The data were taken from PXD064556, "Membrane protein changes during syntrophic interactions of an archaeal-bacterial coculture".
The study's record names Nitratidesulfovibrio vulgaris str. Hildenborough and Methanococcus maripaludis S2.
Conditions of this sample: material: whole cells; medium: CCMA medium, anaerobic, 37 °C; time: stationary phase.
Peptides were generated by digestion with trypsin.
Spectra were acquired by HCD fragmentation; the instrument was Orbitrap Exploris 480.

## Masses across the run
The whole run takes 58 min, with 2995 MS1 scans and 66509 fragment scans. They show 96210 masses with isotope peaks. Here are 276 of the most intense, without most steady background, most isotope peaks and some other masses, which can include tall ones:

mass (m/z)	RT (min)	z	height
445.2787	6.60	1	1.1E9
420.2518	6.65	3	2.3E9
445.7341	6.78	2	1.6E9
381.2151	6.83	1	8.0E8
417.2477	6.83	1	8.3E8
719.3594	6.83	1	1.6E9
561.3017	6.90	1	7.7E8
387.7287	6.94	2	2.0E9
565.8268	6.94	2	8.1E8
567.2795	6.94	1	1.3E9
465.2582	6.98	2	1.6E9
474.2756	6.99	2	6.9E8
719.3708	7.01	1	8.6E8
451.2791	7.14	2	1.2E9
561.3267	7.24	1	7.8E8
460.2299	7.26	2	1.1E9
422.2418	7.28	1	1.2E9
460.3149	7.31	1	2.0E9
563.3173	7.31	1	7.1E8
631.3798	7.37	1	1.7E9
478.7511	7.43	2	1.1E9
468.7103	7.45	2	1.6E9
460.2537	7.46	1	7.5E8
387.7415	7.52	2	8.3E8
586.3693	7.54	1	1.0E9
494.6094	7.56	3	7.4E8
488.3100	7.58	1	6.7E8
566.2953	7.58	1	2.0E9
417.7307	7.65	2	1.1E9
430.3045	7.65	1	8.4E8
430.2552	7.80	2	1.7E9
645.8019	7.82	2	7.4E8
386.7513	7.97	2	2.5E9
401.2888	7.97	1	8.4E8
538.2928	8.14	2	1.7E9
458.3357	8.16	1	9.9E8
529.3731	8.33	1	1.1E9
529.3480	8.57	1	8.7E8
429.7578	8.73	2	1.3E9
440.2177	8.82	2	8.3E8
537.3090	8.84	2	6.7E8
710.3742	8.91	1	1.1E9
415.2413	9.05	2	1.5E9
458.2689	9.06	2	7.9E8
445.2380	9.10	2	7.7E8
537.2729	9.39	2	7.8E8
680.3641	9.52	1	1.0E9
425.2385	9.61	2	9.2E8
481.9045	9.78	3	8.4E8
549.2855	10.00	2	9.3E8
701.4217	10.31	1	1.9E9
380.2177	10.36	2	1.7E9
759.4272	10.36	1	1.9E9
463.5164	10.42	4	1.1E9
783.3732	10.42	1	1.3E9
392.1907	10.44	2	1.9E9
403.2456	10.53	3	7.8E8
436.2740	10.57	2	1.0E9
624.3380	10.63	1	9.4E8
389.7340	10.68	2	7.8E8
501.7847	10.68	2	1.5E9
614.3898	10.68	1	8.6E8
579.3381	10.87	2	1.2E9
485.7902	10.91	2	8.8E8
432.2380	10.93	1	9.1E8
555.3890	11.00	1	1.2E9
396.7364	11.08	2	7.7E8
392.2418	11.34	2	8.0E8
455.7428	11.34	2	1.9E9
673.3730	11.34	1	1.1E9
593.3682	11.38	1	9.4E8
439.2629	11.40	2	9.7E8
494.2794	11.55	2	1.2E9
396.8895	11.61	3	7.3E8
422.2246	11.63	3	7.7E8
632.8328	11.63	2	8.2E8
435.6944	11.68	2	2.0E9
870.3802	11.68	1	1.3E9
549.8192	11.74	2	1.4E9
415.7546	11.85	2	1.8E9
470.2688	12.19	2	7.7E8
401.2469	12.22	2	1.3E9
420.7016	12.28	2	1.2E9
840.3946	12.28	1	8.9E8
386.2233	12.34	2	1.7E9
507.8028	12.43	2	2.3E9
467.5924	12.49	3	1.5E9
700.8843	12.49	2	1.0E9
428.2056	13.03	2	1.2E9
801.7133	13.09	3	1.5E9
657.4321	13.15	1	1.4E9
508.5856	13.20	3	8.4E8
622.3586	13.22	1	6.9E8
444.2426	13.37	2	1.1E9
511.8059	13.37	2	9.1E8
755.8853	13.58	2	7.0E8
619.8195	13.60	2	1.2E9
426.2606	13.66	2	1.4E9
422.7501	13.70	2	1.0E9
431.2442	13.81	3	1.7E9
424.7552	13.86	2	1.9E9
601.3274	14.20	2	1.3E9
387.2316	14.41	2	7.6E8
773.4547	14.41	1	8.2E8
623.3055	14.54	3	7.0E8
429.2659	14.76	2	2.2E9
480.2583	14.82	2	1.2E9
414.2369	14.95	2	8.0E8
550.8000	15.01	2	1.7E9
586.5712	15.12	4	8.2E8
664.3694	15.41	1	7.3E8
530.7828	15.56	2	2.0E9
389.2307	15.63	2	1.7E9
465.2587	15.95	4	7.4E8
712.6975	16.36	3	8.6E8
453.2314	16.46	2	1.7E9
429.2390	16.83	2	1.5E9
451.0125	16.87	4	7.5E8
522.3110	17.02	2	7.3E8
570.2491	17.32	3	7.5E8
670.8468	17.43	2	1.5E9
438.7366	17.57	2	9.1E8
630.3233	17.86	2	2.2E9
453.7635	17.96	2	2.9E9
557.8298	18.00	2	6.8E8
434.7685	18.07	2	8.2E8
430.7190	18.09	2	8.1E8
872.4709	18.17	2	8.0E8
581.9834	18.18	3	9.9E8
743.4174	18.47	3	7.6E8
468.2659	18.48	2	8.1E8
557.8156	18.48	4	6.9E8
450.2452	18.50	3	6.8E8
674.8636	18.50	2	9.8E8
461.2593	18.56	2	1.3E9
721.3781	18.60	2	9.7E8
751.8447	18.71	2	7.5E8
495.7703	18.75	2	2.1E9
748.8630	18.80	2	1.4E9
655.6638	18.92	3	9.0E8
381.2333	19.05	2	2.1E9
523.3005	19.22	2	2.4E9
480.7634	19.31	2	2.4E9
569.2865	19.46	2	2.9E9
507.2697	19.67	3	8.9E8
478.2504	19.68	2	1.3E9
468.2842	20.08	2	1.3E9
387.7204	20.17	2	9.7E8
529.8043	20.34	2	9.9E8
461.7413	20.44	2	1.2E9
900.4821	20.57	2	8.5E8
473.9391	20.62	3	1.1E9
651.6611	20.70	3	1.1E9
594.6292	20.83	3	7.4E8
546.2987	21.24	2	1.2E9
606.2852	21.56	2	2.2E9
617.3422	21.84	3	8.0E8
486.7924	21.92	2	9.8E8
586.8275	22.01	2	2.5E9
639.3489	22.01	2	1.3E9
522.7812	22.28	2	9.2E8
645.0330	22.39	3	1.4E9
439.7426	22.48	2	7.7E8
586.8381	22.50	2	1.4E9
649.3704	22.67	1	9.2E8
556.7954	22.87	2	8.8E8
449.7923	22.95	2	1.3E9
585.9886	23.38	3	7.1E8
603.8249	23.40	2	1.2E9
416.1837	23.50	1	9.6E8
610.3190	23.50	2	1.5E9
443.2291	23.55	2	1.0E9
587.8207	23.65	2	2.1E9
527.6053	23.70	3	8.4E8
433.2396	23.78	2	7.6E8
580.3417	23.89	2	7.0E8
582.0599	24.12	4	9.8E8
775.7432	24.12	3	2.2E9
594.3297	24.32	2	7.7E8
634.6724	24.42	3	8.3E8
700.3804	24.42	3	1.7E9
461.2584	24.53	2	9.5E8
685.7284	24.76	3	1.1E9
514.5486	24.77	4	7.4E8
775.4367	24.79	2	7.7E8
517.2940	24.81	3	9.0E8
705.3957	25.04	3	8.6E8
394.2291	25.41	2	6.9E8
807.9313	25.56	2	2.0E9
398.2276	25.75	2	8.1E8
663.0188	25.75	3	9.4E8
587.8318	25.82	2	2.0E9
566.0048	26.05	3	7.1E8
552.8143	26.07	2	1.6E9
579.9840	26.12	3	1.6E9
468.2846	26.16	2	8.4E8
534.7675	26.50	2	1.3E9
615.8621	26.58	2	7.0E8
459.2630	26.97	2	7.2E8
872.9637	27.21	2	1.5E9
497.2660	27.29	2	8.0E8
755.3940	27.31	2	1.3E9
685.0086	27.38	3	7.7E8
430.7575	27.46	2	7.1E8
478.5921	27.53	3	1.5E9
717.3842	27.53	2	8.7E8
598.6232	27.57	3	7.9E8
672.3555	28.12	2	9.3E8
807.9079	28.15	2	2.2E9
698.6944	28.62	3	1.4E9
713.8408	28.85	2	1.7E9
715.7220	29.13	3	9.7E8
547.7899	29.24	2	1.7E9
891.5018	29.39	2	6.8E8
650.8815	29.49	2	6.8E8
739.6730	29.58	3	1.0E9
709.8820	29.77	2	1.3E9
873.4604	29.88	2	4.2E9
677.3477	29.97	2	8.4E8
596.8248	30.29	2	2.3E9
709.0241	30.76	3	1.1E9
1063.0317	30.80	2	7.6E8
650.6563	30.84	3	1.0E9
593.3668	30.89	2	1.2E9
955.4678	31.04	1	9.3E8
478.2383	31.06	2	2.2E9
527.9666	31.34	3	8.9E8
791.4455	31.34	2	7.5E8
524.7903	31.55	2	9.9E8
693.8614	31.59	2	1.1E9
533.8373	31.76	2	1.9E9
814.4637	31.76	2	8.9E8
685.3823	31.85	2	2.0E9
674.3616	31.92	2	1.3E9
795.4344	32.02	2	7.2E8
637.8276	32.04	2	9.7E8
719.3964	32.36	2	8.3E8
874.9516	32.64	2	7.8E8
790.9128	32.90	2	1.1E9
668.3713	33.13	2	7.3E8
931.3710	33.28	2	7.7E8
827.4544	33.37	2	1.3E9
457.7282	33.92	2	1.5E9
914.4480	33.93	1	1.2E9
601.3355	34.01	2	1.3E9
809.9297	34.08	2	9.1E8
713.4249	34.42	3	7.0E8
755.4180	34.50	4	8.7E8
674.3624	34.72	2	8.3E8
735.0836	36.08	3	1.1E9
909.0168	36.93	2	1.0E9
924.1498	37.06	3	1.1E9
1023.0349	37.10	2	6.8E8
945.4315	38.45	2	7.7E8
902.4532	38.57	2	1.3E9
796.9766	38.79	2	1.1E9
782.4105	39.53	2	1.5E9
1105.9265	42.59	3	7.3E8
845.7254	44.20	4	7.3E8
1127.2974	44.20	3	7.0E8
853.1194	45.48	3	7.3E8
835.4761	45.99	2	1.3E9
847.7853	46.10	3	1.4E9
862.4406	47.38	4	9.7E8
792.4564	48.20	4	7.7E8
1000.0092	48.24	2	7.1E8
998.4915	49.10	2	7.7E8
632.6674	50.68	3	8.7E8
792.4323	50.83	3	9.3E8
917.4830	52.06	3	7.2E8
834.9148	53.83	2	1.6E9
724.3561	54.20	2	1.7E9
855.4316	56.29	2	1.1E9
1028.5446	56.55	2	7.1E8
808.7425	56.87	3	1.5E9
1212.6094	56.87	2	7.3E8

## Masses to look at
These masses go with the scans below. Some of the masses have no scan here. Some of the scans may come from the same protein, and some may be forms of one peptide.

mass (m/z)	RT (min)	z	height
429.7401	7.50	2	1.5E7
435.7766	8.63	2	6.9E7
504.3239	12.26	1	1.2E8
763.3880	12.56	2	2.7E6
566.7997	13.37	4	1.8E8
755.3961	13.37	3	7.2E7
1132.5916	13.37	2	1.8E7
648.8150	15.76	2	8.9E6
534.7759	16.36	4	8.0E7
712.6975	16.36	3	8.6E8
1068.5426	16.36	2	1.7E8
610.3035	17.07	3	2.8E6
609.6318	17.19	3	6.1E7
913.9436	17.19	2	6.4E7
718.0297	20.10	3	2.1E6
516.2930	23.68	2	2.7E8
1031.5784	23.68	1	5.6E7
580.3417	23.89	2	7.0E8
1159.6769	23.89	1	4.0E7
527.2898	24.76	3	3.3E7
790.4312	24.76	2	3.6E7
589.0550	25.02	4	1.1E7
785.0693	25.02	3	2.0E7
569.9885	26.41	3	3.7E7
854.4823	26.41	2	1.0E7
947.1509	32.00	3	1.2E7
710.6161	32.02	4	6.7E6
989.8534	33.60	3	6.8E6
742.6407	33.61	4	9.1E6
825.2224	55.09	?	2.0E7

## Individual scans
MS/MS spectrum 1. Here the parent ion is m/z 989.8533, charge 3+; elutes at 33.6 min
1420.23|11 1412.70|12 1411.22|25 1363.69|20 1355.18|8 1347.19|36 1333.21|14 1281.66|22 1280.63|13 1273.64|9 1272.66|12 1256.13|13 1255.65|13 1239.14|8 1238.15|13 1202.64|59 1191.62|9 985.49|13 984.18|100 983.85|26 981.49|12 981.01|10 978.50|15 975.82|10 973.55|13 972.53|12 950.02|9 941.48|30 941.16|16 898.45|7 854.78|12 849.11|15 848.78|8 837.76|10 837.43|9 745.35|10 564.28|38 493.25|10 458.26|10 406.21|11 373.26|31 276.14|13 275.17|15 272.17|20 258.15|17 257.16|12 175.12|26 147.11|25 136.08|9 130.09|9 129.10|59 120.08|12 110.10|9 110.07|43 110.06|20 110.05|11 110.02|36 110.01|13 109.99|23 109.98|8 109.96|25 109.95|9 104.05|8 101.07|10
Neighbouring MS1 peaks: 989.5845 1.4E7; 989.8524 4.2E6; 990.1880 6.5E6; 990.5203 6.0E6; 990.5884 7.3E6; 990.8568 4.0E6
Peptide: KLTDEITALRTQYRTEAANLDASMQK [fairly confident, 90%]
Peak labels:
101.07	imm(Q)
104.05	imm(M)
129.10	y1-H2O
130.09	y1-NH3
136.08	imm(Y)
147.11	y1
257.16	y2-H2O
258.15	y2-NH3
275.17	y2
406.21	y3
458.26	b4
493.25	y4
564.28	y5
983.85	parent-H2O(3+)
984.18	parent-NH3(3+)
1202.64	b21(2+)
1238.15	b22(2+)
1255.65	y22(2+)
1272.66	b23-H2O(2+)
1281.66	b23(2+)
1347.19	b24(2+)
1355.18	y24-NH3(2+)
1363.69	y24(2+)
1411.22	b25(2+)
1420.23	y25(2+)

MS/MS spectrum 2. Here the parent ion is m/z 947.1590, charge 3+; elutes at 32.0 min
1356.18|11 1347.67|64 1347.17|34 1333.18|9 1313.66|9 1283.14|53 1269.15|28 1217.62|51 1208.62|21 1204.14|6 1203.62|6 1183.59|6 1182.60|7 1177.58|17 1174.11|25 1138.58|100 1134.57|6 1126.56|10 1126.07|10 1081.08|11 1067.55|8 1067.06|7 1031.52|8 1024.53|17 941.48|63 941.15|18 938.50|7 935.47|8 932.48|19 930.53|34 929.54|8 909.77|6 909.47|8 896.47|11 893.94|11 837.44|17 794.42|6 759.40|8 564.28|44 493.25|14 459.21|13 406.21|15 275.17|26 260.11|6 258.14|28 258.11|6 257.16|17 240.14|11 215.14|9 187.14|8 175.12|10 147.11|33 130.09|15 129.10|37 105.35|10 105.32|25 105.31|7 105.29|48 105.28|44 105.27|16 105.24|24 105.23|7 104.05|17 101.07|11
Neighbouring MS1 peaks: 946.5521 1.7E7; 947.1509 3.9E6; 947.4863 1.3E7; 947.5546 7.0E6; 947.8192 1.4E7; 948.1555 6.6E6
Relative to scan 1, the neutral mass is about 128.08 Da lighter. Recurring here: that scan's y1, y2, y3, y4 and y5. Moved by the same mass, divided by the ion's charge: that scan's b21(2+) to 1138.58 (b20(2+) here), b22(2+) to 1174.11 (b21(2+) here), b23(2+) to 1217.62 (b22(2+) here), b24(2+) to 1283.14 (b23(2+) here), b25(2+) to 1347.17 (b24(2+) here).
Peptide: LTDEITALRTQYRTEAANLDASMQK [fairly confident, 90%]
Peak labels:
101.07	imm(Q)
104.05	imm(M)
129.10	y1-H2O
130.09	y1-NH3
147.11	y1
187.14	a2
215.14	b2
257.16	y2-H2O
258.14	y2-NH3
260.11	int(MQ)
275.17	y2
406.21	y3
459.21	b4
493.25	y4
564.28	y5
837.44	y22(3+)
896.47	b15(2+)
941.15	parent-H2O(3+)
941.48	parent-NH3(3+)
1024.53	b18(2+)
1081.08	b19(2+)
1126.07	y20-NH3(2+)
1134.57	y20(2+)
1138.58	b20(2+)
1174.11	b21(2+)
1182.60	y21-NH3(2+)
1208.62	b22-H2O(2+)
1217.62	b22(2+)
1283.14	b23(2+)
1347.17	b24(2+)
1347.67	b24(2+) isotope

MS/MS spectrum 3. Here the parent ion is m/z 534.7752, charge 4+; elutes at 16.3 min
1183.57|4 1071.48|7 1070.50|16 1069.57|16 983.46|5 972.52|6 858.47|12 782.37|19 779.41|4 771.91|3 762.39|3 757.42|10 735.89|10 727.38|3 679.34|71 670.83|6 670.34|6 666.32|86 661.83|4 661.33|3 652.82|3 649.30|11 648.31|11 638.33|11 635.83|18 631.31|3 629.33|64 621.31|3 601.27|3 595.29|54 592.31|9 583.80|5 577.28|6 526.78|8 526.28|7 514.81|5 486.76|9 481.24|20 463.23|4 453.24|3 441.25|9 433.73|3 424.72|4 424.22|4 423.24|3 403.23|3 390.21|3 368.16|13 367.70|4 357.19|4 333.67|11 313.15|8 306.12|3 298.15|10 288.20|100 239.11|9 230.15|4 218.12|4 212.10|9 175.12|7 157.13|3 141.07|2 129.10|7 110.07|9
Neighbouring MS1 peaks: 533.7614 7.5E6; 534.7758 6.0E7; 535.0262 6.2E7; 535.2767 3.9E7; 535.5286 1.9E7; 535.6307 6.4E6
Peptide: HTELNALSSNPNTKPEDIR [confident, 99%]
Peak labels:
110.07	imm(H)
175.12	y1
212.10	int(NP)
230.15	int(TK)
239.11	b2
288.20	y2
298.15	b5(2+)
313.15	int(PNT)
333.67	b6(2+)
357.19	y9(3+)
368.16	b3
390.21	b7(2+)
403.23	y3
424.22	y11(3+)
424.72	b8-H2O(2+)
433.73	b8(2+)
441.25	int(PNTK)
463.23	b4-H2O
481.24	b4
486.76	y8(2+)
526.28	y9-H2O(2+)
526.78	y9-NH3(2+)
577.28	b5-H2O
583.80	y10-NH3(2+)
592.31	y10(2+)
595.29	b5
629.33	y5
635.83	y11(2+)
638.33	a6
648.31	b6-H2O
666.32	b6
670.34	y12-H2O(2+)
670.83	y12-NH3(2+)
679.34	y12(2+)
735.89	y13(2+)
757.42	y6
779.41	b7
858.47	y7
972.52	y8
1069.57	y9

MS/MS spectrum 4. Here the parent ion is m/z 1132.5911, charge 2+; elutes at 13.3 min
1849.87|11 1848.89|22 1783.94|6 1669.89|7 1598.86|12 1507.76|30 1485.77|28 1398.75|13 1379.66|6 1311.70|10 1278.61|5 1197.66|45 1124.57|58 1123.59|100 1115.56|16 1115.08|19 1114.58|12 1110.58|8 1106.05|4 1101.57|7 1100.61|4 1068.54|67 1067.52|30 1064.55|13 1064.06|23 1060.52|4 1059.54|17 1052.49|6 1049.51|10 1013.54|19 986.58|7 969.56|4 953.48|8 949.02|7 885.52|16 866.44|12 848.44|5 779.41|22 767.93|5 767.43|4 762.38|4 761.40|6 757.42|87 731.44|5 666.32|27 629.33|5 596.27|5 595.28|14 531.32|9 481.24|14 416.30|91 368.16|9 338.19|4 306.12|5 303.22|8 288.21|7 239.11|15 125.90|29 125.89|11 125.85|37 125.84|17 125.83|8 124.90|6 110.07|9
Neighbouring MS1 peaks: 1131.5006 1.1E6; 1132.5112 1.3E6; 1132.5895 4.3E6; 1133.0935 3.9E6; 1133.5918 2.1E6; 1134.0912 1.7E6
Compared with scan 3, this peptide measures about 128.10 Da heavier. The peaks in common include scan 3's b2, b3, b4, b5, b6 and b7. Moved by the same mass: scan 3's y1 to 303.22 (y2 here), y2 to 416.30 (y3 here), y3 to 531.32 (y4 here), y5 to 757.42 (y6 here), y6 to 885.52 (y7 here).
Peptide: HTELNALSSNPNTKPEDIRK [confident, 99%]
Peak labels:
110.07	imm(H)
239.11	b2
303.22	y2
368.16	b3
416.30	y3
481.24	b4
531.32	y4
595.28	b5
666.32	b6
757.42	y6
761.40	b7-H2O
762.38	b7-NH3
779.41	b7
848.44	b8-H2O
866.44	b8
885.52	y7
949.02	y17(2+)
953.48	b9
986.58	y8
1013.54	y18(2+)
1049.51	b10-H2O
1059.54	b19(2+)
1064.06	y19(2+)
1067.52	b10
1100.61	y9
1123.59	parent-H2O(2+)
1197.66	y10
1278.61	b12
1311.70	y11
1379.66	b13
1398.75	y12
1485.77	y13
1507.76	b14
1598.86	y14
1669.89	y15
1783.94	y16
1848.89	b17

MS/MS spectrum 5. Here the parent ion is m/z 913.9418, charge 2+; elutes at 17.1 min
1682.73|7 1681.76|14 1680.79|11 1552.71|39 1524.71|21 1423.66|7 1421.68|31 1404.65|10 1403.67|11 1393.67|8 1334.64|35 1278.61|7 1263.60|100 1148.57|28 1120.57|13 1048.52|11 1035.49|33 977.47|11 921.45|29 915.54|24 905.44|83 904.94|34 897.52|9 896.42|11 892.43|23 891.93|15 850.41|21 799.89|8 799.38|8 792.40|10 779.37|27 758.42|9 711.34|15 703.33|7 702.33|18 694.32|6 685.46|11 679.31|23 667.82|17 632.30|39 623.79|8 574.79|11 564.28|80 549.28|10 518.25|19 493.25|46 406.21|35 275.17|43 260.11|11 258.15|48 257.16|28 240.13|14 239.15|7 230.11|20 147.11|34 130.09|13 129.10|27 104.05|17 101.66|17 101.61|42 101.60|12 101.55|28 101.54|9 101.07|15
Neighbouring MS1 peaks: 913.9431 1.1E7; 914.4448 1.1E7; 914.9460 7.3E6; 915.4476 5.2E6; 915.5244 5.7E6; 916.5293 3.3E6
Compared with scan 2, this peptide measures about 1012.59 Da lighter. Shared peaks include scan 2's y1, y2, y3, y4 and y5. Moved by the same mass, divided by the ion's charge: that scan's b18(2+) to 518.25 (b9(2+) here), b19(2+) to 574.79 (b10(2+) here), b20(2+) to 632.30 (b11(2+) here), b21(2+) to 667.82 (b12(2+) here), b22(2+) to 711.34 (b13(2+) here).
Peptide: TQYRTEAANLDASMQK [confident, 99%]
Peak labels:
101.07	imm(Q)
104.05	imm(M)
129.10	y1-H2O
130.09	y1-NH3
147.11	y1
230.11	b2
257.16	y2-H2O
258.15	y2-NH3
260.11	int(MQ)
275.17	y2
406.21	y3
493.25	y4
518.25	b9(2+)
549.28	b4
564.28	y5
574.79	b10(2+)
623.79	b11-NH3(2+)
632.30	b11(2+)
667.82	b12(2+)
679.31	y6
702.33	b13-H2O(2+)
711.34	b13(2+)
779.37	b6
792.40	y7
850.41	b7
904.94	parent-H2O(2+)
905.44	parent-NH3(2+)
921.45	b8
977.47	y9
1035.49	b9
1048.52	y10
1120.57	a10
1148.57	b10
1263.60	b11
1278.61	y12
1334.64	b12
1393.67	a13
1403.67	b13-H2O
1404.65	b13-NH3
1421.68	b13
1524.71	a14
1552.71	b14

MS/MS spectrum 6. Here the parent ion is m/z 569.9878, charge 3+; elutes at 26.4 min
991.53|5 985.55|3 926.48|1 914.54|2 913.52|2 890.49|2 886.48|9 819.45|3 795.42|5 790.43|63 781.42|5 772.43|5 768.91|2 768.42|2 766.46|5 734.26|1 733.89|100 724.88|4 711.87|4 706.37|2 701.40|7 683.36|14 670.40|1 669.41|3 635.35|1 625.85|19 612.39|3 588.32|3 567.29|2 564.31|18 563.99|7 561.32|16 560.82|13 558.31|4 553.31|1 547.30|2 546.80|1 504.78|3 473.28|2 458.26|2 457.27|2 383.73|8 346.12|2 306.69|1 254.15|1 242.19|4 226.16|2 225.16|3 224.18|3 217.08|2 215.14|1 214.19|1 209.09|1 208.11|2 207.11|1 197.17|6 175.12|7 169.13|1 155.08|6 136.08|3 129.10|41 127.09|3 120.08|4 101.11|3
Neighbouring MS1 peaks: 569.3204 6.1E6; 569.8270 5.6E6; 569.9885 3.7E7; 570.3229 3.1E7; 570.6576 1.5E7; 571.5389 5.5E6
Compared with scan 1, this peptide measures about 1259.60 Da lighter. Recurring here: that scan's b4. Shifted by that mass, divided by the ion's charge: scan 1's y22(2+) to 625.85 (y10(2+) here), y24(2+) to 733.89 (y12(2+) here), y25(2+) to 790.43 (y13(2+) here).
Peptide: KLTDEITALRTQYR [confident, 99%]
Peak labels:
101.11	a1
136.08	imm(Y)
175.12	y1
214.19	a2
215.14	int(LT)
217.08	int(TD)
224.18	b2-H2O
225.16	b2-NH3
242.19	b2
346.12	int(TDE)
458.26	b4
504.78	y8(2+)
561.32	y9(2+)
563.99	parent-H2O(3+)
564.31	parent-NH3(3+)
567.29	y4
625.85	y10(2+)
683.36	y11(2+)
706.37	y5-NH3
724.88	y12-H2O(2+)
733.89	y12(2+)
781.42	y13-H2O(2+)
790.43	y13(2+)
819.45	y6-NH3
890.49	y7-NH3
991.53	y8-NH3

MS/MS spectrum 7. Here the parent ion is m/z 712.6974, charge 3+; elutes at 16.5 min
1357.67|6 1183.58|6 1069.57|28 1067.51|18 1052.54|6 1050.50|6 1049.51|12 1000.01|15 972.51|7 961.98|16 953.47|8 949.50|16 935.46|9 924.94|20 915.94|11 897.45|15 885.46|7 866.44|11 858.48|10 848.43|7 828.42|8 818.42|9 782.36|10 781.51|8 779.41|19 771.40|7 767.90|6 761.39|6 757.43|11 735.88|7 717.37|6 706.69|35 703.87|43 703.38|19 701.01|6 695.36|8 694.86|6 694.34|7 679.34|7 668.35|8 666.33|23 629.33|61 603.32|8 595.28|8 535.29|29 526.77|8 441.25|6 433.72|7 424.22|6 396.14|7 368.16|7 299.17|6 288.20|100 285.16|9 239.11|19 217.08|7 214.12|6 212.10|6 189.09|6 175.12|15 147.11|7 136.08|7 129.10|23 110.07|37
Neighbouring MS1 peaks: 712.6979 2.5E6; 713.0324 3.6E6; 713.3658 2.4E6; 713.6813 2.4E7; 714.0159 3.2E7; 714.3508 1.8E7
Same neutral mass as scan 3, in a different charge state and at about the same time. Recurring here: scan 3's y2, y5, y6, y7, y8, y9, y12(2+) and y13(2+).
Peptide: HTELNALSSNPNTKPEDIR [confident, 99%]
Peak labels:
110.07	imm(H)
175.12	y1
212.10	int(NP)
239.11	b2
288.20	y2
299.17	int(LNA)
368.16	b3
433.72	b8(2+)
441.25	int(PNTK)
526.77	y9-NH3(2+)
535.29	y9(2+)
595.28	b5
629.33	y5
666.33	b6
679.34	y12(2+)
706.69	parent-H2O(3+)
735.88	y13(2+)
757.43	y6
761.39	b7-H2O
771.40	y14(2+)
779.41	b7
828.42	y15(2+)
848.43	b8-H2O
858.48	y7
866.44	b8
915.94	b17-H2O(2+)
924.94	b17(2+)
935.46	b9-H2O
949.50	y17(2+)
953.47	b9
972.51	y8
1000.01	y18(2+)
1049.51	b10-H2O
1050.50	b10-NH3
1052.54	y9-NH3
1067.51	b10
1069.57	y9
1357.67	y12

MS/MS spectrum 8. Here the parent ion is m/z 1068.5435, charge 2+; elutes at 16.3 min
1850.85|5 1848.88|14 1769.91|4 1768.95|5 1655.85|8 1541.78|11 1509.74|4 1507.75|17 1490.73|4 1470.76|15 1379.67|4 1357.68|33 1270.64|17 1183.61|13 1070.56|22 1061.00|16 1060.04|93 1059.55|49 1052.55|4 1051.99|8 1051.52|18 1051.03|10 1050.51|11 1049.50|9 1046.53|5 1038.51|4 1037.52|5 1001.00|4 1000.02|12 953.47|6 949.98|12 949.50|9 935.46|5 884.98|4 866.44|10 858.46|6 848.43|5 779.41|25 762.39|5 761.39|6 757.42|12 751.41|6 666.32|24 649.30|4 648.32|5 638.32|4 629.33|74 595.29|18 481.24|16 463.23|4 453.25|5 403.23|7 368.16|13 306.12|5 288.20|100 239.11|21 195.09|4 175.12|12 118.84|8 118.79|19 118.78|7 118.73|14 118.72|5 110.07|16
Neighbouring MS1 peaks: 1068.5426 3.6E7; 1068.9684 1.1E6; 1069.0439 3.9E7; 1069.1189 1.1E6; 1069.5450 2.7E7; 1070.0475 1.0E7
Same neutral mass as scan 3, at another charge and at about the same time. The peaks in common include that scan's b6, b7, y1, y2, y3, y5, y6 and y7.
Peptide: HTELNALSSNPNTKPEDIR [confident, 99%]
Peak labels:
110.07	imm(H)
175.12	y1
239.11	b2
288.20	y2
368.16	b3
403.23	y3
453.25	a4
463.23	b4-H2O
481.24	b4
595.29	b5
629.33	y5
648.32	b6-H2O
649.30	b6-NH3
666.32	b6
751.41	a7
757.42	y6
761.39	b7-H2O
762.39	b7-NH3
779.41	b7
848.43	b8-H2O
858.46	y7
866.44	b8
884.98	y16(2+)
935.46	b9-H2O
949.50	y17(2+)
953.47	b9
1000.02	y18(2+)
1049.50	b10-H2O
1050.51	b10-H2O isotope
1052.55	y9-NH3
1059.55	parent-H2O(2+)
1060.04	parent-NH3(2+)
1183.61	y10
1270.64	y11
1357.68	y12
1379.67	b13
1470.76	y13
1490.73	b14-NH3
1507.75	b14
1541.78	y14
1655.85	y15
1768.95	y16
1848.88	b17

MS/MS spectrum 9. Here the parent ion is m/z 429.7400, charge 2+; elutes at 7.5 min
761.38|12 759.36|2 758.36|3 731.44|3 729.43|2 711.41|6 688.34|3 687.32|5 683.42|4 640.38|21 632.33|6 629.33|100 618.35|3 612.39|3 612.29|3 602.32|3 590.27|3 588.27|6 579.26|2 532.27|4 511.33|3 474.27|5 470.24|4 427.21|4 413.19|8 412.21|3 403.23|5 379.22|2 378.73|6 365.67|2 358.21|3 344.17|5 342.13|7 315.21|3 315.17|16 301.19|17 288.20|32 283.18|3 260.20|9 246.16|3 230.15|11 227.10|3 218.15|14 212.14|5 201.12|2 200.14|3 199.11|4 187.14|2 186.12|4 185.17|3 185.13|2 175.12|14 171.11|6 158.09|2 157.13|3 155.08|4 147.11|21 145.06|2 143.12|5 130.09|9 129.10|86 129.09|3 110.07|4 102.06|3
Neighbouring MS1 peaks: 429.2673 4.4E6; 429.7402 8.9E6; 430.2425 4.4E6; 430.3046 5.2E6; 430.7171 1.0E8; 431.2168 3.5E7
Against scan 7, the neutral mass is about 1277.60 Da lighter. Recurring here: that scan's y1, y2 and y5.
Peptide: TKPEDIR [fairly confident, 95%]
Peak labels:
102.06	imm(E)
158.09	y1-NH3
175.12	y1
212.14	b2-H2O
230.15	b2
288.20	y2
315.17	y5(2+)
342.13	int(PED)
403.23	y3
629.33	y5

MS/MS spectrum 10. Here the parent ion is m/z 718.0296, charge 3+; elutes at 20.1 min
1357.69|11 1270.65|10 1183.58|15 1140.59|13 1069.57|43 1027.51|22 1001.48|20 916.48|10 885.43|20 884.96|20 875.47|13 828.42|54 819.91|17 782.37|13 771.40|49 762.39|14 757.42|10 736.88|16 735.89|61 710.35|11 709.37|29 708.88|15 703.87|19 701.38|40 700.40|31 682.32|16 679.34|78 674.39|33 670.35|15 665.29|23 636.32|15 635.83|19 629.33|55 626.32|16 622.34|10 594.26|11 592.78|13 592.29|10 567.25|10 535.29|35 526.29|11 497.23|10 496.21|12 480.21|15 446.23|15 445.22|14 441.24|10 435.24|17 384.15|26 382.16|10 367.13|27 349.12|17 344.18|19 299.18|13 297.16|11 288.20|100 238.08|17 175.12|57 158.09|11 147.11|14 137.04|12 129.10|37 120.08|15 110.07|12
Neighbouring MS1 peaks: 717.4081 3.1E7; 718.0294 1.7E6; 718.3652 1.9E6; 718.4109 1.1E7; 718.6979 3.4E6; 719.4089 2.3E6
Compared with scan 8, the neutral mass is about 15.99 Da heavier. Recurring here: that scan's y1, y2, y5, y6, y11, y12 and y16(2+). Shifted by that mass: scan 8's b3 to 384.15, b4 to 497.23, b6 to 682.32.
Peptide: H(+15.99)TELNALSSNPNTKPEDIR [leaning, 70%]
Peak labels:
110.07	imm(H)
158.09	y1-NH3
175.12	y1
288.20	y2
299.18	int(LNA)
384.15	b3
497.23	b4
526.29	y9-H2O(2+)
535.29	y9(2+)
594.26	b5-NH3
629.33	y5
635.83	y11(2+)
665.29	b6-NH3
670.35	y12-H2O(2+)
679.34	y12(2+)
682.32	b6
735.89	y13(2+)
757.42	y6
762.39	b14(2+)
771.40	y14(2+)
819.91	y15-NH3(2+)
828.42	y15(2+)
884.96	y16(2+)
1069.57	y9
1270.65	y11
1357.69	y12

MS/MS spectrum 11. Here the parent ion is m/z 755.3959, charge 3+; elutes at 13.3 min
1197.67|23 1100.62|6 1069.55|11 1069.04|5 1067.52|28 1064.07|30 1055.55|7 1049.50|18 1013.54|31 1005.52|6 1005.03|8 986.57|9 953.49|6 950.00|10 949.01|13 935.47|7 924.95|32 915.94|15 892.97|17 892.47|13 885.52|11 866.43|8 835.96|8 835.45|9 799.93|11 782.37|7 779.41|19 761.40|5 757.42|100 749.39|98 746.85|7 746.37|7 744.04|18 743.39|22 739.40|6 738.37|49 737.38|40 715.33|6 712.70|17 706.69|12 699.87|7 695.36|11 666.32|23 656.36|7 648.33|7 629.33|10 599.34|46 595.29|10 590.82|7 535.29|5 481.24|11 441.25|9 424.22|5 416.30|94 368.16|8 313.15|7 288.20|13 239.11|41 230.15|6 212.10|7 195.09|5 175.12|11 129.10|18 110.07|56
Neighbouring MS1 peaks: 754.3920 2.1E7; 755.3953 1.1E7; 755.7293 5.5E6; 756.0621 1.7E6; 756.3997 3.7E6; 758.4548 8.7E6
Same neutral mass as scan 4, in a different charge state and at about the same time. Shared peaks include scan 4's y3, y6, y7, y8, y10, y17(2+), y18(2+) and y19(2+).
Peptide: HTELNALSSNPNTKPEDIRK [confident, 99%]
Peak labels:
110.07	imm(H)
129.10	y1-H2O
212.10	int(NP)
230.15	int(TK)
239.11	b2
313.15	int(PNT)
368.16	b3
416.30	y3
441.25	int(PNTK)
481.24	b4
590.82	y10-NH3(2+)
595.29	b5
599.34	y10(2+)
656.36	y11(2+)
666.32	b6
699.87	y12(2+)
743.39	y13(2+)
749.39	parent-H2O(3+)
757.42	y6
761.40	b7-H2O
779.41	b7
799.93	y14(2+)
835.45	y15(2+)
866.43	b8
885.52	y7
892.47	y16(2+)
892.97	y16(2+) isotope
915.94	b17-H2O(2+)
924.95	b17(2+)
935.47	b9-H2O
949.01	y17(2+)
986.57	y8
1005.03	y18-NH3(2+)
1013.54	y18(2+)
1049.50	b10-H2O
1055.55	y19-NH3(2+)
1064.07	y19(2+)
1067.52	b10
1197.67	y10

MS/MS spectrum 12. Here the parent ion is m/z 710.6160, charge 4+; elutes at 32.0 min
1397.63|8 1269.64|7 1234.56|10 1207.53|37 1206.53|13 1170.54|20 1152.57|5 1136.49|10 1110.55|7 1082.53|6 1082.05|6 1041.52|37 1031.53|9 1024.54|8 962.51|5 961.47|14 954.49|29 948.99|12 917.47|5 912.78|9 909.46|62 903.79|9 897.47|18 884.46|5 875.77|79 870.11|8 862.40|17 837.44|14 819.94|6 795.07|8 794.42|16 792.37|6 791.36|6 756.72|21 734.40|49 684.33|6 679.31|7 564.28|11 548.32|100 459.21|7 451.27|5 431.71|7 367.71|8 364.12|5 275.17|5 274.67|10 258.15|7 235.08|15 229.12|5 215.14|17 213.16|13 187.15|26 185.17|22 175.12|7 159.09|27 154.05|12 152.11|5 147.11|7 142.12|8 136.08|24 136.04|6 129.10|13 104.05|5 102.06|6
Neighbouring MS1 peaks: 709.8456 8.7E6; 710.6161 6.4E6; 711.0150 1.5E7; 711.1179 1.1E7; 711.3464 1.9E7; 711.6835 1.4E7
The same neutral mass as scan 2, in a different charge state and at about the same time. The peaks in common include scan 2's b2, b4, b18(2+), y1, y2, y5 and y22(3+).
Peptide: LTDEITALRTQYRTEAANLDASMQK [fairly confident, 90%]
Peak labels:
102.06	imm(E)
104.05	imm(M)
129.10	y1-H2O
136.08	imm(Y)
147.11	y1
187.15	a2
215.14	b2
258.15	y2-NH3
275.17	y2
459.21	b4
564.28	y5
679.31	y6
756.72	y20(3+)
794.42	y21(3+)
837.44	y22(3+)
875.77	y23(3+)
909.46	y24(3+)
1024.54	b18(2+)
Another precursor seems to contribute: SM(+15.99)EEGKLAVESGYWPLYR [z=3] - y1 175.12, b2 235.08, b3 364.12, y3 451.27, y4 548.32, y5 734.40, b8 862.40, y6 897.47, y7 954.49, b9 961.47, y8 1041.52, b12 1234.56, y10 1269.64, b13 1397.63

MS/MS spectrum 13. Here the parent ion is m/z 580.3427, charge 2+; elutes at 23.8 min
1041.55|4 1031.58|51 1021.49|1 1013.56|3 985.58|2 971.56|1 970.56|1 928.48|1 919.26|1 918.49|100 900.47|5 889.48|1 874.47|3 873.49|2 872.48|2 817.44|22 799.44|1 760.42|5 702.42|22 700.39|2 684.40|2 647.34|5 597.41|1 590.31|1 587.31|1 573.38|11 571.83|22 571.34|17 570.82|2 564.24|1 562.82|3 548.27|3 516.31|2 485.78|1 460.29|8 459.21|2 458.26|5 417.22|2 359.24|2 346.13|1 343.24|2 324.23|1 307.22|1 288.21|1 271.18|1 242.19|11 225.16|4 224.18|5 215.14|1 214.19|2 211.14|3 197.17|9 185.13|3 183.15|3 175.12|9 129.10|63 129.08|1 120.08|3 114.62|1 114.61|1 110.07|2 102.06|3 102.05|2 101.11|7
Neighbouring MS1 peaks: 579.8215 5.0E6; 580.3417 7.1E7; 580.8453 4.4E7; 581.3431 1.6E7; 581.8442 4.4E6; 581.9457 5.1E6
Relative to scan 6, this peptide measures about 548.27 Da lighter. Shared peaks include that scan's b2, b4 and y1.
Peptide: KLTDEITALR [confident, 99%]
Peak labels:
101.11	a1
175.12	y1
185.13	int(AL)
214.19	a2
215.14	int(LT)
224.18	b2-H2O
225.16	b2-NH3
242.19	b2
271.18	y2-NH3
288.21	y2
343.24	b3
346.13	int(TDE)
359.24	y3
458.26	b4
459.21	int(LTDE)
460.29	y4
571.34	parent-H2O(2+)
571.83	parent-NH3(2+)
573.38	y5
587.31	b5
684.40	y6-H2O
700.39	b6
702.42	y6
799.44	y7-H2O
817.44	y7
872.48	b8
900.47	y8-H2O
918.49	y8
1013.56	y9-H2O
1031.58	y9

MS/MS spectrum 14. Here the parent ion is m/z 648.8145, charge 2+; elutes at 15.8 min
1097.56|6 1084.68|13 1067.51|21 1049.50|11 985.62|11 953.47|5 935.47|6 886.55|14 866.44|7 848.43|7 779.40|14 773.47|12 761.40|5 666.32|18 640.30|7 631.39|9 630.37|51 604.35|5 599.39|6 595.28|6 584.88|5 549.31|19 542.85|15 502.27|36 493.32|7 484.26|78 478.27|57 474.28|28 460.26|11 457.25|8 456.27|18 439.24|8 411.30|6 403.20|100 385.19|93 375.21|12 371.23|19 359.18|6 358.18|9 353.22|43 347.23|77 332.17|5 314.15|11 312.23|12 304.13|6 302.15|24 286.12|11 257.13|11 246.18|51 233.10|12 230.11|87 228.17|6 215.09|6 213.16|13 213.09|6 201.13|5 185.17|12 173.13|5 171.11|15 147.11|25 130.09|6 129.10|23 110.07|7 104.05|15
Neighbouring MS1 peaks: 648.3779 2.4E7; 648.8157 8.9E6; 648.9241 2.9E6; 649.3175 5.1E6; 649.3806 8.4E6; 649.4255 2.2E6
Relative to scan 7, this peptide measures about 839.46 Da lighter. Shared peaks include scan 7's b5, b6, b7, b8, b9 and b10. Shifted by that mass: that scan's y9 to 230.11 (y2 here).
Peptide: HTELNALSSNPN [confident, 99%]
Peak labels:
110.07	imm(H)
213.09	y2-NH3
230.11	y2
595.28	b5
640.30	parent-NH3(2+)
666.32	b6
761.40	b7-H2O
779.40	b7
848.43	b8-H2O
866.44	b8
935.47	b9-H2O
953.47	b9
1049.50	b10-H2O
1067.51	b10

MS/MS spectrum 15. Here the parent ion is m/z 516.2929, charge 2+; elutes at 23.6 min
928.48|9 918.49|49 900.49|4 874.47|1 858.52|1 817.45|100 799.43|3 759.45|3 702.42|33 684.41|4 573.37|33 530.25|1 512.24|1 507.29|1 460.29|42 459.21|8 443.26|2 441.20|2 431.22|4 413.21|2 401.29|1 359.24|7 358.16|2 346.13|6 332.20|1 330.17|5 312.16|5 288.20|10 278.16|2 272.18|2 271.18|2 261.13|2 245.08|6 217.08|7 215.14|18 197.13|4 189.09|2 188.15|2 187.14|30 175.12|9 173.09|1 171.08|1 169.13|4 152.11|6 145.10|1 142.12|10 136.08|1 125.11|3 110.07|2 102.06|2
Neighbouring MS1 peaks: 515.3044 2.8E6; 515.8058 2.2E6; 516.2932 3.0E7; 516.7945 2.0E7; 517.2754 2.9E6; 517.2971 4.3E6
Relative to scan 13, this peptide measures about 128.10 Da lighter. Shared peaks include scan 13's y1, y2, y3, y4, y5, y6, y7 and y8. Moved by the same mass: that scan's b3 to 215.14 (b2 here), b4 to 330.17 (b3 here), b5 to 459.21 (b4 here).
Peptide: LTDEITALR [confident, 99%]
Peak labels:
145.10	int(TA-CO)
173.09	int(TA)
175.12	y1
187.14	a2
197.13	b2-H2O
215.14	b2
217.08	int(TD)
245.08	int(DE)
271.18	y2-NH3
288.20	y2
312.16	b3-H2O
330.17	b3
346.13	int(TDE)
358.16	int(DEI)
359.24	y3
431.22	a4
441.20	b4-H2O
443.26	y4-NH3
459.21	b4
460.29	y4
507.29	parent-H2O(2+)
573.37	y5
684.41	y6-H2O
702.42	y6
799.43	y7-H2O
817.45	y7
900.49	y8-H2O
918.49	y8

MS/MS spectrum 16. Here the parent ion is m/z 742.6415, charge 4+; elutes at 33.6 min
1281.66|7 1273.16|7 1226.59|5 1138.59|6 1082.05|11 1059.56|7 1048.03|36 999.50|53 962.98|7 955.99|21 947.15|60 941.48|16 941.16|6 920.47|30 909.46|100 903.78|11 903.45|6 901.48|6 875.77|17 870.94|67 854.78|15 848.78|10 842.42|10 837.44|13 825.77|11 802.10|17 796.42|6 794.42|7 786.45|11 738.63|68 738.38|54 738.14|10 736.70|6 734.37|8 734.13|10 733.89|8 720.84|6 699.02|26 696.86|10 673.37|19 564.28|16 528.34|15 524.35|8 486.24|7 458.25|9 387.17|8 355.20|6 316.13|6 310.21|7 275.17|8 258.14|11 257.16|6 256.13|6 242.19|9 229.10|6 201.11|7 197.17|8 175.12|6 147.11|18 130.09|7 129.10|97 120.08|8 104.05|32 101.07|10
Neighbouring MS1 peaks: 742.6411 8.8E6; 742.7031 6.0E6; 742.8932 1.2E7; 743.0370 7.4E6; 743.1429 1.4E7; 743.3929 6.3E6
Same neutral mass as scan 1, at another charge and at about the same time. Recurring here: that scan's b23(2+), y1, y2 and y5.
Peptide: KLTDEITALRTQYRTEAANLDASMQK [fairly confident, 90%]
Peak labels:
101.07	imm(Q)
104.05	imm(M)
129.10	y1-H2O
130.09	y1-NH3
147.11	y1
242.19	b2
257.16	y2-H2O
258.14	y2-NH3
275.17	y2
564.28	y5
738.14	parent-H2O(4+)
738.38	parent-NH3(4+)
738.63	parent-NH3(4+) isotope
794.42	y21(3+)
802.10	b21(3+)
825.77	b22(3+)
837.44	y22(3+)
854.78	b23(3+)
875.77	y23(3+)
909.46	y24(3+)
947.15	y25(3+)
1273.16	b23-NH3(2+)
1281.66	b23(2+)

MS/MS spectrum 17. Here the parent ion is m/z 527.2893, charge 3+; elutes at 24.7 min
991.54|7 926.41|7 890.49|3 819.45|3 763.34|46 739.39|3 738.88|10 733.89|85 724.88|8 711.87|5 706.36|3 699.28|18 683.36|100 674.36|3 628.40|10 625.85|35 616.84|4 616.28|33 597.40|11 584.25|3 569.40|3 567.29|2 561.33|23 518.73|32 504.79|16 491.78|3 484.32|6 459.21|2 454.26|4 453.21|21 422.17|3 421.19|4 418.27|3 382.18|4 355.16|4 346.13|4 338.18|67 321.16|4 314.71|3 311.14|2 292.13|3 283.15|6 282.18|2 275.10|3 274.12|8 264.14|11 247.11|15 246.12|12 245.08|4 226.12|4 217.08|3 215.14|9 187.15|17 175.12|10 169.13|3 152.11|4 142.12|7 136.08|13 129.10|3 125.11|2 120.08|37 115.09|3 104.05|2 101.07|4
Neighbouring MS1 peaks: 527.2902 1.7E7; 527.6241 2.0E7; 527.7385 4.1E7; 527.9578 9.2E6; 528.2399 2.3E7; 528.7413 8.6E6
Relative to scan 6, this peptide measures about 128.10 Da lighter. Recurring here: scan 6's y1, y4, y8(2+), y9(2+), y10(2+), y11(2+) and y12(2+).
Peptide: LTDEITALRTQYR [confident, 99%]
Peak labels:
101.07	imm(Q)
136.08	imm(Y)
175.12	y1
187.15	a2
215.14	b2
217.08	int(TD)
245.08	int(DE)
321.16	y2-NH3
338.18	y2
346.13	int(TDE)
454.26	y7(2+)
459.21	b4
504.79	y8(2+)
561.33	y9(2+)
567.29	y4
616.84	y10-H2O(2+)
625.85	y10(2+)
674.36	y11-H2O(2+)
683.36	y11(2+)
706.36	y5-NH3
724.88	y12-H2O(2+)
733.89	y12(2+)
819.45	y6-NH3
890.49	y7-NH3
991.54	y8-NH3
Another precursor seems to contribute: QYFYDYR [z=2] - b2 292.13, y3 453.21, y4 616.28, y5 763.34, y6 926.41

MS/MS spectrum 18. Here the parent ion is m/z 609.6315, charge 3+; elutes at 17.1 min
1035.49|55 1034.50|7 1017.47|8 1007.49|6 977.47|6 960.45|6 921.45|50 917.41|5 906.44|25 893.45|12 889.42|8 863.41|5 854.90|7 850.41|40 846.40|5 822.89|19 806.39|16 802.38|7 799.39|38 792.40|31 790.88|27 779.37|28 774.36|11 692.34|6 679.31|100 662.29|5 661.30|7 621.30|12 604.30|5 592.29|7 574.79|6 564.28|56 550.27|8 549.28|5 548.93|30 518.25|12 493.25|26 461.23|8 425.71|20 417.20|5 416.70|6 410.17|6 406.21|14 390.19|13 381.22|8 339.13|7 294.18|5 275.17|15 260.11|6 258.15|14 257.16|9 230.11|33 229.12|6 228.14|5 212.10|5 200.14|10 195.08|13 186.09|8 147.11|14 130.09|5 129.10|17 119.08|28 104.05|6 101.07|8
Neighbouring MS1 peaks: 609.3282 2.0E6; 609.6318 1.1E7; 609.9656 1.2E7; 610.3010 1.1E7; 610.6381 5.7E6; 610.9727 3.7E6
The same neutral mass as scan 5, at another charge and at about the same time. Shared peaks include scan 5's y1, y2, y3, y4, y5, y6, y7 and y9.
Peptide: TQYRTEAANLDASMQK [confident, 99%]
Peak labels:
101.07	imm(Q)
104.05	imm(M)
129.10	y1-H2O
130.09	y1-NH3
147.11	y1
186.09	int(AN)
200.14	int(NL-CO)
212.10	b2-H2O
228.14	int(NL)
229.12	int(LD)
230.11	b2
257.16	y2-H2O
258.15	y2-NH3
260.11	int(MQ)
275.17	y2
390.19	b6(2+)
406.21	y3
416.70	b7-H2O(2+)
417.20	b7-NH3(2+)
425.71	b7(2+)
461.23	b8(2+)
493.25	y4
518.25	b9(2+)
549.28	b4
550.27	int(YRTE)
564.28	y5
574.79	b10(2+)
661.30	y6-H2O
662.29	y6-NH3
679.31	y6
779.37	b6
790.88	y14-NH3(2+)
792.40	y7
799.39	y14(2+)
850.41	b7
854.90	y15-NH3(2+)
863.41	y15(2+)
889.42	y8-NH3
893.45	a8
906.44	y8
921.45	b8
960.45	y9-NH3
977.47	y9
1007.49	a9
1017.47	b9-H2O
1035.49	b9

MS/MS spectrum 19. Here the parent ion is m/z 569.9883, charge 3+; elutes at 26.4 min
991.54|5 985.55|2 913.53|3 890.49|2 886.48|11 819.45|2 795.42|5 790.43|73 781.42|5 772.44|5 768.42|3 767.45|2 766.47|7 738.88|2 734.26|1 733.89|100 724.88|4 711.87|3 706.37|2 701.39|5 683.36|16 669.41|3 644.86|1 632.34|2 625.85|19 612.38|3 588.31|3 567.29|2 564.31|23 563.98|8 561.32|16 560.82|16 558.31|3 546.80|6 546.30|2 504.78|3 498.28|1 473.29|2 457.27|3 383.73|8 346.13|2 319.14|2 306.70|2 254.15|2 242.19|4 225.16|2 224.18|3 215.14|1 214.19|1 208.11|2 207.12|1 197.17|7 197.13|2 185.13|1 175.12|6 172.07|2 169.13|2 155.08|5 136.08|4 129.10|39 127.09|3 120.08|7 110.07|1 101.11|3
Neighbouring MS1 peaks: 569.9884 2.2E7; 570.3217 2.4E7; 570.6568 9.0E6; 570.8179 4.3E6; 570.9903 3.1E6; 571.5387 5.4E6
The same precursor as scan 6 and at about the same time. Shared peaks include scan 6's y1, y4, y8(2+), y9(2+), y10(2+), y11(2+), y12(2+) and y13(2+).
Peptide: KLTDEITALRTQYR [confident, 99%]
Peak labels:
101.11	a1
136.08	imm(Y)
175.12	y1
185.13	int(AL)
197.13	int(LT-H2O)
214.19	a2
215.14	int(LT)
224.18	b2-H2O
225.16	b2-NH3
242.19	b2
346.13	int(TDE)
504.78	y8(2+)
561.32	y9(2+)
563.98	parent-H2O(3+)
564.31	parent-NH3(3+)
567.29	y4
625.85	y10(2+)
683.36	y11(2+)
706.37	y5-NH3
724.88	y12-H2O(2+)
733.89	y12(2+)
781.42	y13-H2O(2+)
790.43	y13(2+)
819.45	y6-NH3
890.49	y7-NH3
985.55	b9
991.54	y8-NH3

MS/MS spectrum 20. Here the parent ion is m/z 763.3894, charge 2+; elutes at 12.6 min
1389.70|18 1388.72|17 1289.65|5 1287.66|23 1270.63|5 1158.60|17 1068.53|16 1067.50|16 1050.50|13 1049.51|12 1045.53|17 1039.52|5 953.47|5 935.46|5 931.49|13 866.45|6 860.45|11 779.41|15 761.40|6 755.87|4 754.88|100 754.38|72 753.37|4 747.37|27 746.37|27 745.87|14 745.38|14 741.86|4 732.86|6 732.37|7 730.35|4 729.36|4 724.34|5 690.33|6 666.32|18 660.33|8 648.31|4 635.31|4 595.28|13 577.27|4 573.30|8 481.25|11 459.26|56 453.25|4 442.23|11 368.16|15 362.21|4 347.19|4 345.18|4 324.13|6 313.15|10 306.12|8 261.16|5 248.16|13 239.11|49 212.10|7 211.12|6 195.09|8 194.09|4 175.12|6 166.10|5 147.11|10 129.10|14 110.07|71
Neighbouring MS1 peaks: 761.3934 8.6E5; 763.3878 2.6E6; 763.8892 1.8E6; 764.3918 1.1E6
Relative to scan 14, the neutral mass is about 229.15 Da heavier. Shared peaks include scan 14's b5, b6, b7, b8, b9 and b10. Moved by the same mass: that scan's y2 to 459.26 (y4 here).
Peptide: HTELNALSSNPNTK [confident, 99%]
Peak labels:
110.07	imm(H)
129.10	y1-H2O
147.11	y1
211.12	a2
212.10	int(NP)
239.11	b2
248.16	y2
313.15	int(PNT)
345.18	y3-NH3
362.21	y3
368.16	b3
442.23	y4-NH3
453.25	a4
459.26	y4
481.25	b4
573.30	y5
577.27	b5-H2O
595.28	b5
648.31	b6-H2O
660.33	y6
666.32	b6
690.33	b13(2+)
729.36	y7-H2O
747.37	y7
754.38	parent-H2O(2+)
754.88	parent-NH3(2+)
761.40	b7-H2O
779.41	b7
860.45	y8
866.45	b8
931.49	y9
935.46	b9-H2O
953.47	b9
1039.52	a10
1045.53	y10
1049.51	b10-H2O
1067.50	b10
1270.63	y12-NH3
1287.66	y12
1388.72	y13

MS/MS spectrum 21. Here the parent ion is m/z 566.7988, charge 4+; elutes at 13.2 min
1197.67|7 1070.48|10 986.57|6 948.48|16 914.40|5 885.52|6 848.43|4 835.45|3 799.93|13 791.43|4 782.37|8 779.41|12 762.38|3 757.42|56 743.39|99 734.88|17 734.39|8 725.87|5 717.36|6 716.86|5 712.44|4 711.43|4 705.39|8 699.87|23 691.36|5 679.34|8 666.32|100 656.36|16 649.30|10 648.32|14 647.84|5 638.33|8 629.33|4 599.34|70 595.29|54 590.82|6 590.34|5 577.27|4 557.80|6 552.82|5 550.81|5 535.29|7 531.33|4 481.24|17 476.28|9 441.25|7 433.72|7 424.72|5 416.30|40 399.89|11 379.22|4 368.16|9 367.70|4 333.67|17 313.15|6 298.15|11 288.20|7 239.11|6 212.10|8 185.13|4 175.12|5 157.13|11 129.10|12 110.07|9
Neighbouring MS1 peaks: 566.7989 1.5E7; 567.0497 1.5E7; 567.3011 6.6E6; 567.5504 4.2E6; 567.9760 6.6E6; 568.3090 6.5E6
Same neutral mass as scan 11, at another charge and at about the same time. Recurring here: that scan's y8, y10, y10(2+), y11(2+), y12(2+), y13(2+), y14(2+) and y15(2+).
Peptide: HTELNALSSNPNTKPEDIRK [confident, 99%]
Peak labels:
110.07	imm(H)
129.10	y1-H2O
157.13	int(AL-CO)
185.13	int(AL)
212.10	int(NP)
239.11	b2
298.15	b5(2+)
313.15	int(PNT)
333.67	b6(2+)
368.16	b3
379.22	y6(2+)
399.89	y10(3+)
416.30	y3
424.72	b8-H2O(2+)
433.72	b8(2+)
441.25	int(PNTK)
481.24	b4
531.33	y4
550.81	y9(2+)
577.27	b5-H2O
590.34	y10-H2O(2+)
590.82	y10-NH3(2+)
595.29	b5
599.34	y10(2+)
638.33	a6
647.84	y11-NH3(2+)
648.32	b6-H2O
656.36	y11(2+)
666.32	b6
691.36	y12-NH3(2+)
699.87	y12(2+)
734.39	y13-H2O(2+)
734.88	y13-NH3(2+)
743.39	y13(2+)
757.42	y6
762.38	b7-NH3
779.41	b7
799.93	y14(2+)
835.45	y15(2+)
848.43	b8-H2O
885.52	y7
986.57	y8
1197.67	y10

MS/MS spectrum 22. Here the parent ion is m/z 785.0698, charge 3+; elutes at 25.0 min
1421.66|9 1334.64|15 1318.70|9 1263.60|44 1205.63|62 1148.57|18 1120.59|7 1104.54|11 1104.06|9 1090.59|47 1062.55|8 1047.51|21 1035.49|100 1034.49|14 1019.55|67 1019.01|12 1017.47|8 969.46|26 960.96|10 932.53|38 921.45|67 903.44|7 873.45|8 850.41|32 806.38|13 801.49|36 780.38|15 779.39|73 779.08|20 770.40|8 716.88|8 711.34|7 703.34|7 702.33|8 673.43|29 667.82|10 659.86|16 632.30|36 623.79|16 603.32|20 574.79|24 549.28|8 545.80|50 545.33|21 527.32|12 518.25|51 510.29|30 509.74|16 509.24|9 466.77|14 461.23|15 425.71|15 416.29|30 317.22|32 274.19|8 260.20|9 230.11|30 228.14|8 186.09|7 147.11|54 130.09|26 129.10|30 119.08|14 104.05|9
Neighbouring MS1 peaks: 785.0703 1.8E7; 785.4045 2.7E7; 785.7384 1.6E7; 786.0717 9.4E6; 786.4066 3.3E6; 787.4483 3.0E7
Relative to scan 18, this peptide measures about 526.31 Da heavier. Shared peaks include that scan's b7, b7(2+), b8, b8(2+), b9, b9(2+), b10(2+) and y1. Moved by the same mass: that scan's y2 to 801.49 (y7 here), y3 to 932.53 (y8 here), y4 to 1019.55 (y9 here), y5 to 1090.59 (y10 here), y6 to 1205.63 (y11 here).
Peptide: TQYRTEAANLDASMQKEVGIK [confident, 99%]
Peak labels:
104.05	imm(M)
129.10	y1-H2O
130.09	y1-NH3
147.11	y1
186.09	int(AN)
228.14	int(NL)
230.11	b2
260.20	y2
317.22	y3
416.29	y4
425.71	b7(2+)
461.23	b8(2+)
466.77	y8(2+)
509.24	b9-H2O(2+)
509.74	b9-NH3(2+)
510.29	y9(2+)
518.25	b9(2+)
527.32	y5-H2O
545.33	y5
545.80	y10(2+)
549.28	b4
574.79	b10(2+)
603.32	y11(2+)
623.79	b11-NH3(2+)
632.30	b11(2+)
659.86	y12(2+)
667.82	b12(2+)
673.43	y6
702.33	b13-H2O(2+)
711.34	b13(2+)
716.88	y13(2+)
779.39	parent-NH3(3+)
801.49	y7
850.41	b7
903.44	b8-H2O
921.45	b8
932.53	y8
969.46	b17(2+)
1017.47	b9-H2O
1019.55	y9
1035.49	b9
1047.51	b19(2+)
1062.55	y19(2+)
1090.59	y10
1104.06	b20(2+)
1120.59	a10
1148.57	b10
1205.63	y11
1263.60	b11
1334.64	b12

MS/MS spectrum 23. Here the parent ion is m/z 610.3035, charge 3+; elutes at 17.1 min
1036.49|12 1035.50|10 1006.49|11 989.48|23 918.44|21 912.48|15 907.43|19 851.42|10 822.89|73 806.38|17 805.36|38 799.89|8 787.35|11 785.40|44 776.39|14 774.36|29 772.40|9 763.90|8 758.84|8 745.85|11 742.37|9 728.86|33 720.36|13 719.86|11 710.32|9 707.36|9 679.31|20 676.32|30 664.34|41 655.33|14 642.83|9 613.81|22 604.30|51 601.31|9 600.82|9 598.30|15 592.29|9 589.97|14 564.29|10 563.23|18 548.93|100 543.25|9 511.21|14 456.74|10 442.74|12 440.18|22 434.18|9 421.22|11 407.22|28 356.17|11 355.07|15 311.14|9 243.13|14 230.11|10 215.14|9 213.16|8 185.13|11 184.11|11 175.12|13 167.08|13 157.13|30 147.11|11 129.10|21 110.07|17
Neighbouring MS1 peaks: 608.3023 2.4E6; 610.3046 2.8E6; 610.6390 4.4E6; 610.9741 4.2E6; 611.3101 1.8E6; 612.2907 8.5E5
Peptide: TQYRTEAANLDASMQK with an M+2 precursor [doubtful, 35%] or TQYRTEAAN(+0.98)LDASMQK with an M+1 precursor [doubtful, 20%]
Deamidation and a 13C precursor both add about 1 Da.
Peak labels for the leading candidate:
129.10	y1-H2O
147.11	y1
230.11	b2
564.29	y5
679.31	y6
1035.50	b9

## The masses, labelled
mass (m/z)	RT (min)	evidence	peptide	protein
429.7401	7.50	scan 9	TKPEDIR	DVU_3384
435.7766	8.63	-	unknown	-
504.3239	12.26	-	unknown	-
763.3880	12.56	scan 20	HTELNALSSNPNTK	DVU_3384
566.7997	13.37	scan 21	HTELNALSSNPNTKPEDIRK	DVU_3384
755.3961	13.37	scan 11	HTELNALSSNPNTKPEDIRK	DVU_3384
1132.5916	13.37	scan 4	HTELNALSSNPNTKPEDIRK	DVU_3384
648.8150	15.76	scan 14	HTELNALSSNPN	DVU_3384
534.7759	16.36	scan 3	HTELNALSSNPNTKPEDIR	DVU_3384
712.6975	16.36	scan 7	HTELNALSSNPNTKPEDIR	DVU_3384
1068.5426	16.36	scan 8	HTELNALSSNPNTKPEDIR	DVU_3384
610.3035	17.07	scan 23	TQYRTEAANLDASMQK with an M+2 precursor (only a guess)	DVU_3384, if the peptide is right
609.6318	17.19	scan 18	TQYRTEAANLDASMQK	DVU_3384
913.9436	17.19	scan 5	TQYRTEAANLDASMQK	DVU_3384
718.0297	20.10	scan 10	H(+15.99)TELNALSSNPNTKPEDIR (uncertain)	DVU_3384, if the peptide is right
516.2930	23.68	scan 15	LTDEITALR	DVU_3384
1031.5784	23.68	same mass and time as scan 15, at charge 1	LTDEITALR	DVU_3384
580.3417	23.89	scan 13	KLTDEITALR	DVU_3384
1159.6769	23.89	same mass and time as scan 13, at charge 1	KLTDEITALR	DVU_3384
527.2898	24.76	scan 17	LTDEITALRTQYR	DVU_3384
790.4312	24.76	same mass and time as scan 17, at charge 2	LTDEITALRTQYR	DVU_3384
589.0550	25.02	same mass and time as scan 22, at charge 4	TQYRTEAANLDASMQKEVGIK	DVU_3384
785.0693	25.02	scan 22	TQYRTEAANLDASMQKEVGIK	DVU_3384
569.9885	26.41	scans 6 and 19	KLTDEITALRTQYR	DVU_3384
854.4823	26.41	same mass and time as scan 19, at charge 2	KLTDEITALRTQYR	DVU_3384
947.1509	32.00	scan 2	LTDEITALRTQYRTEAANLDASMQK	DVU_3384
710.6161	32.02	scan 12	LTDEITALRTQYRTEAANLDASMQK	DVU_3384
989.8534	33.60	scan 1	KLTDEITALRTQYRTEAANLDASMQK	DVU_3384
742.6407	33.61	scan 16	KLTDEITALRTQYRTEAANLDASMQK	DVU_3384
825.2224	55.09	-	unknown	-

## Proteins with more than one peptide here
- Scans 1, 2, 3, 4, 5, 6, 7, 8, 9, 11, 12, 13, 14, 15, 16, 17, 18, 19, 20, 21 and 22: 13 peptides of Zinc resistance-associated protein homolog (DVU_3384, Q725P0, Nitratidesulfovibrio vulgaris). These scans cover residues 78-127 of its 173 residues. Scans 10 and 23 may belong here too.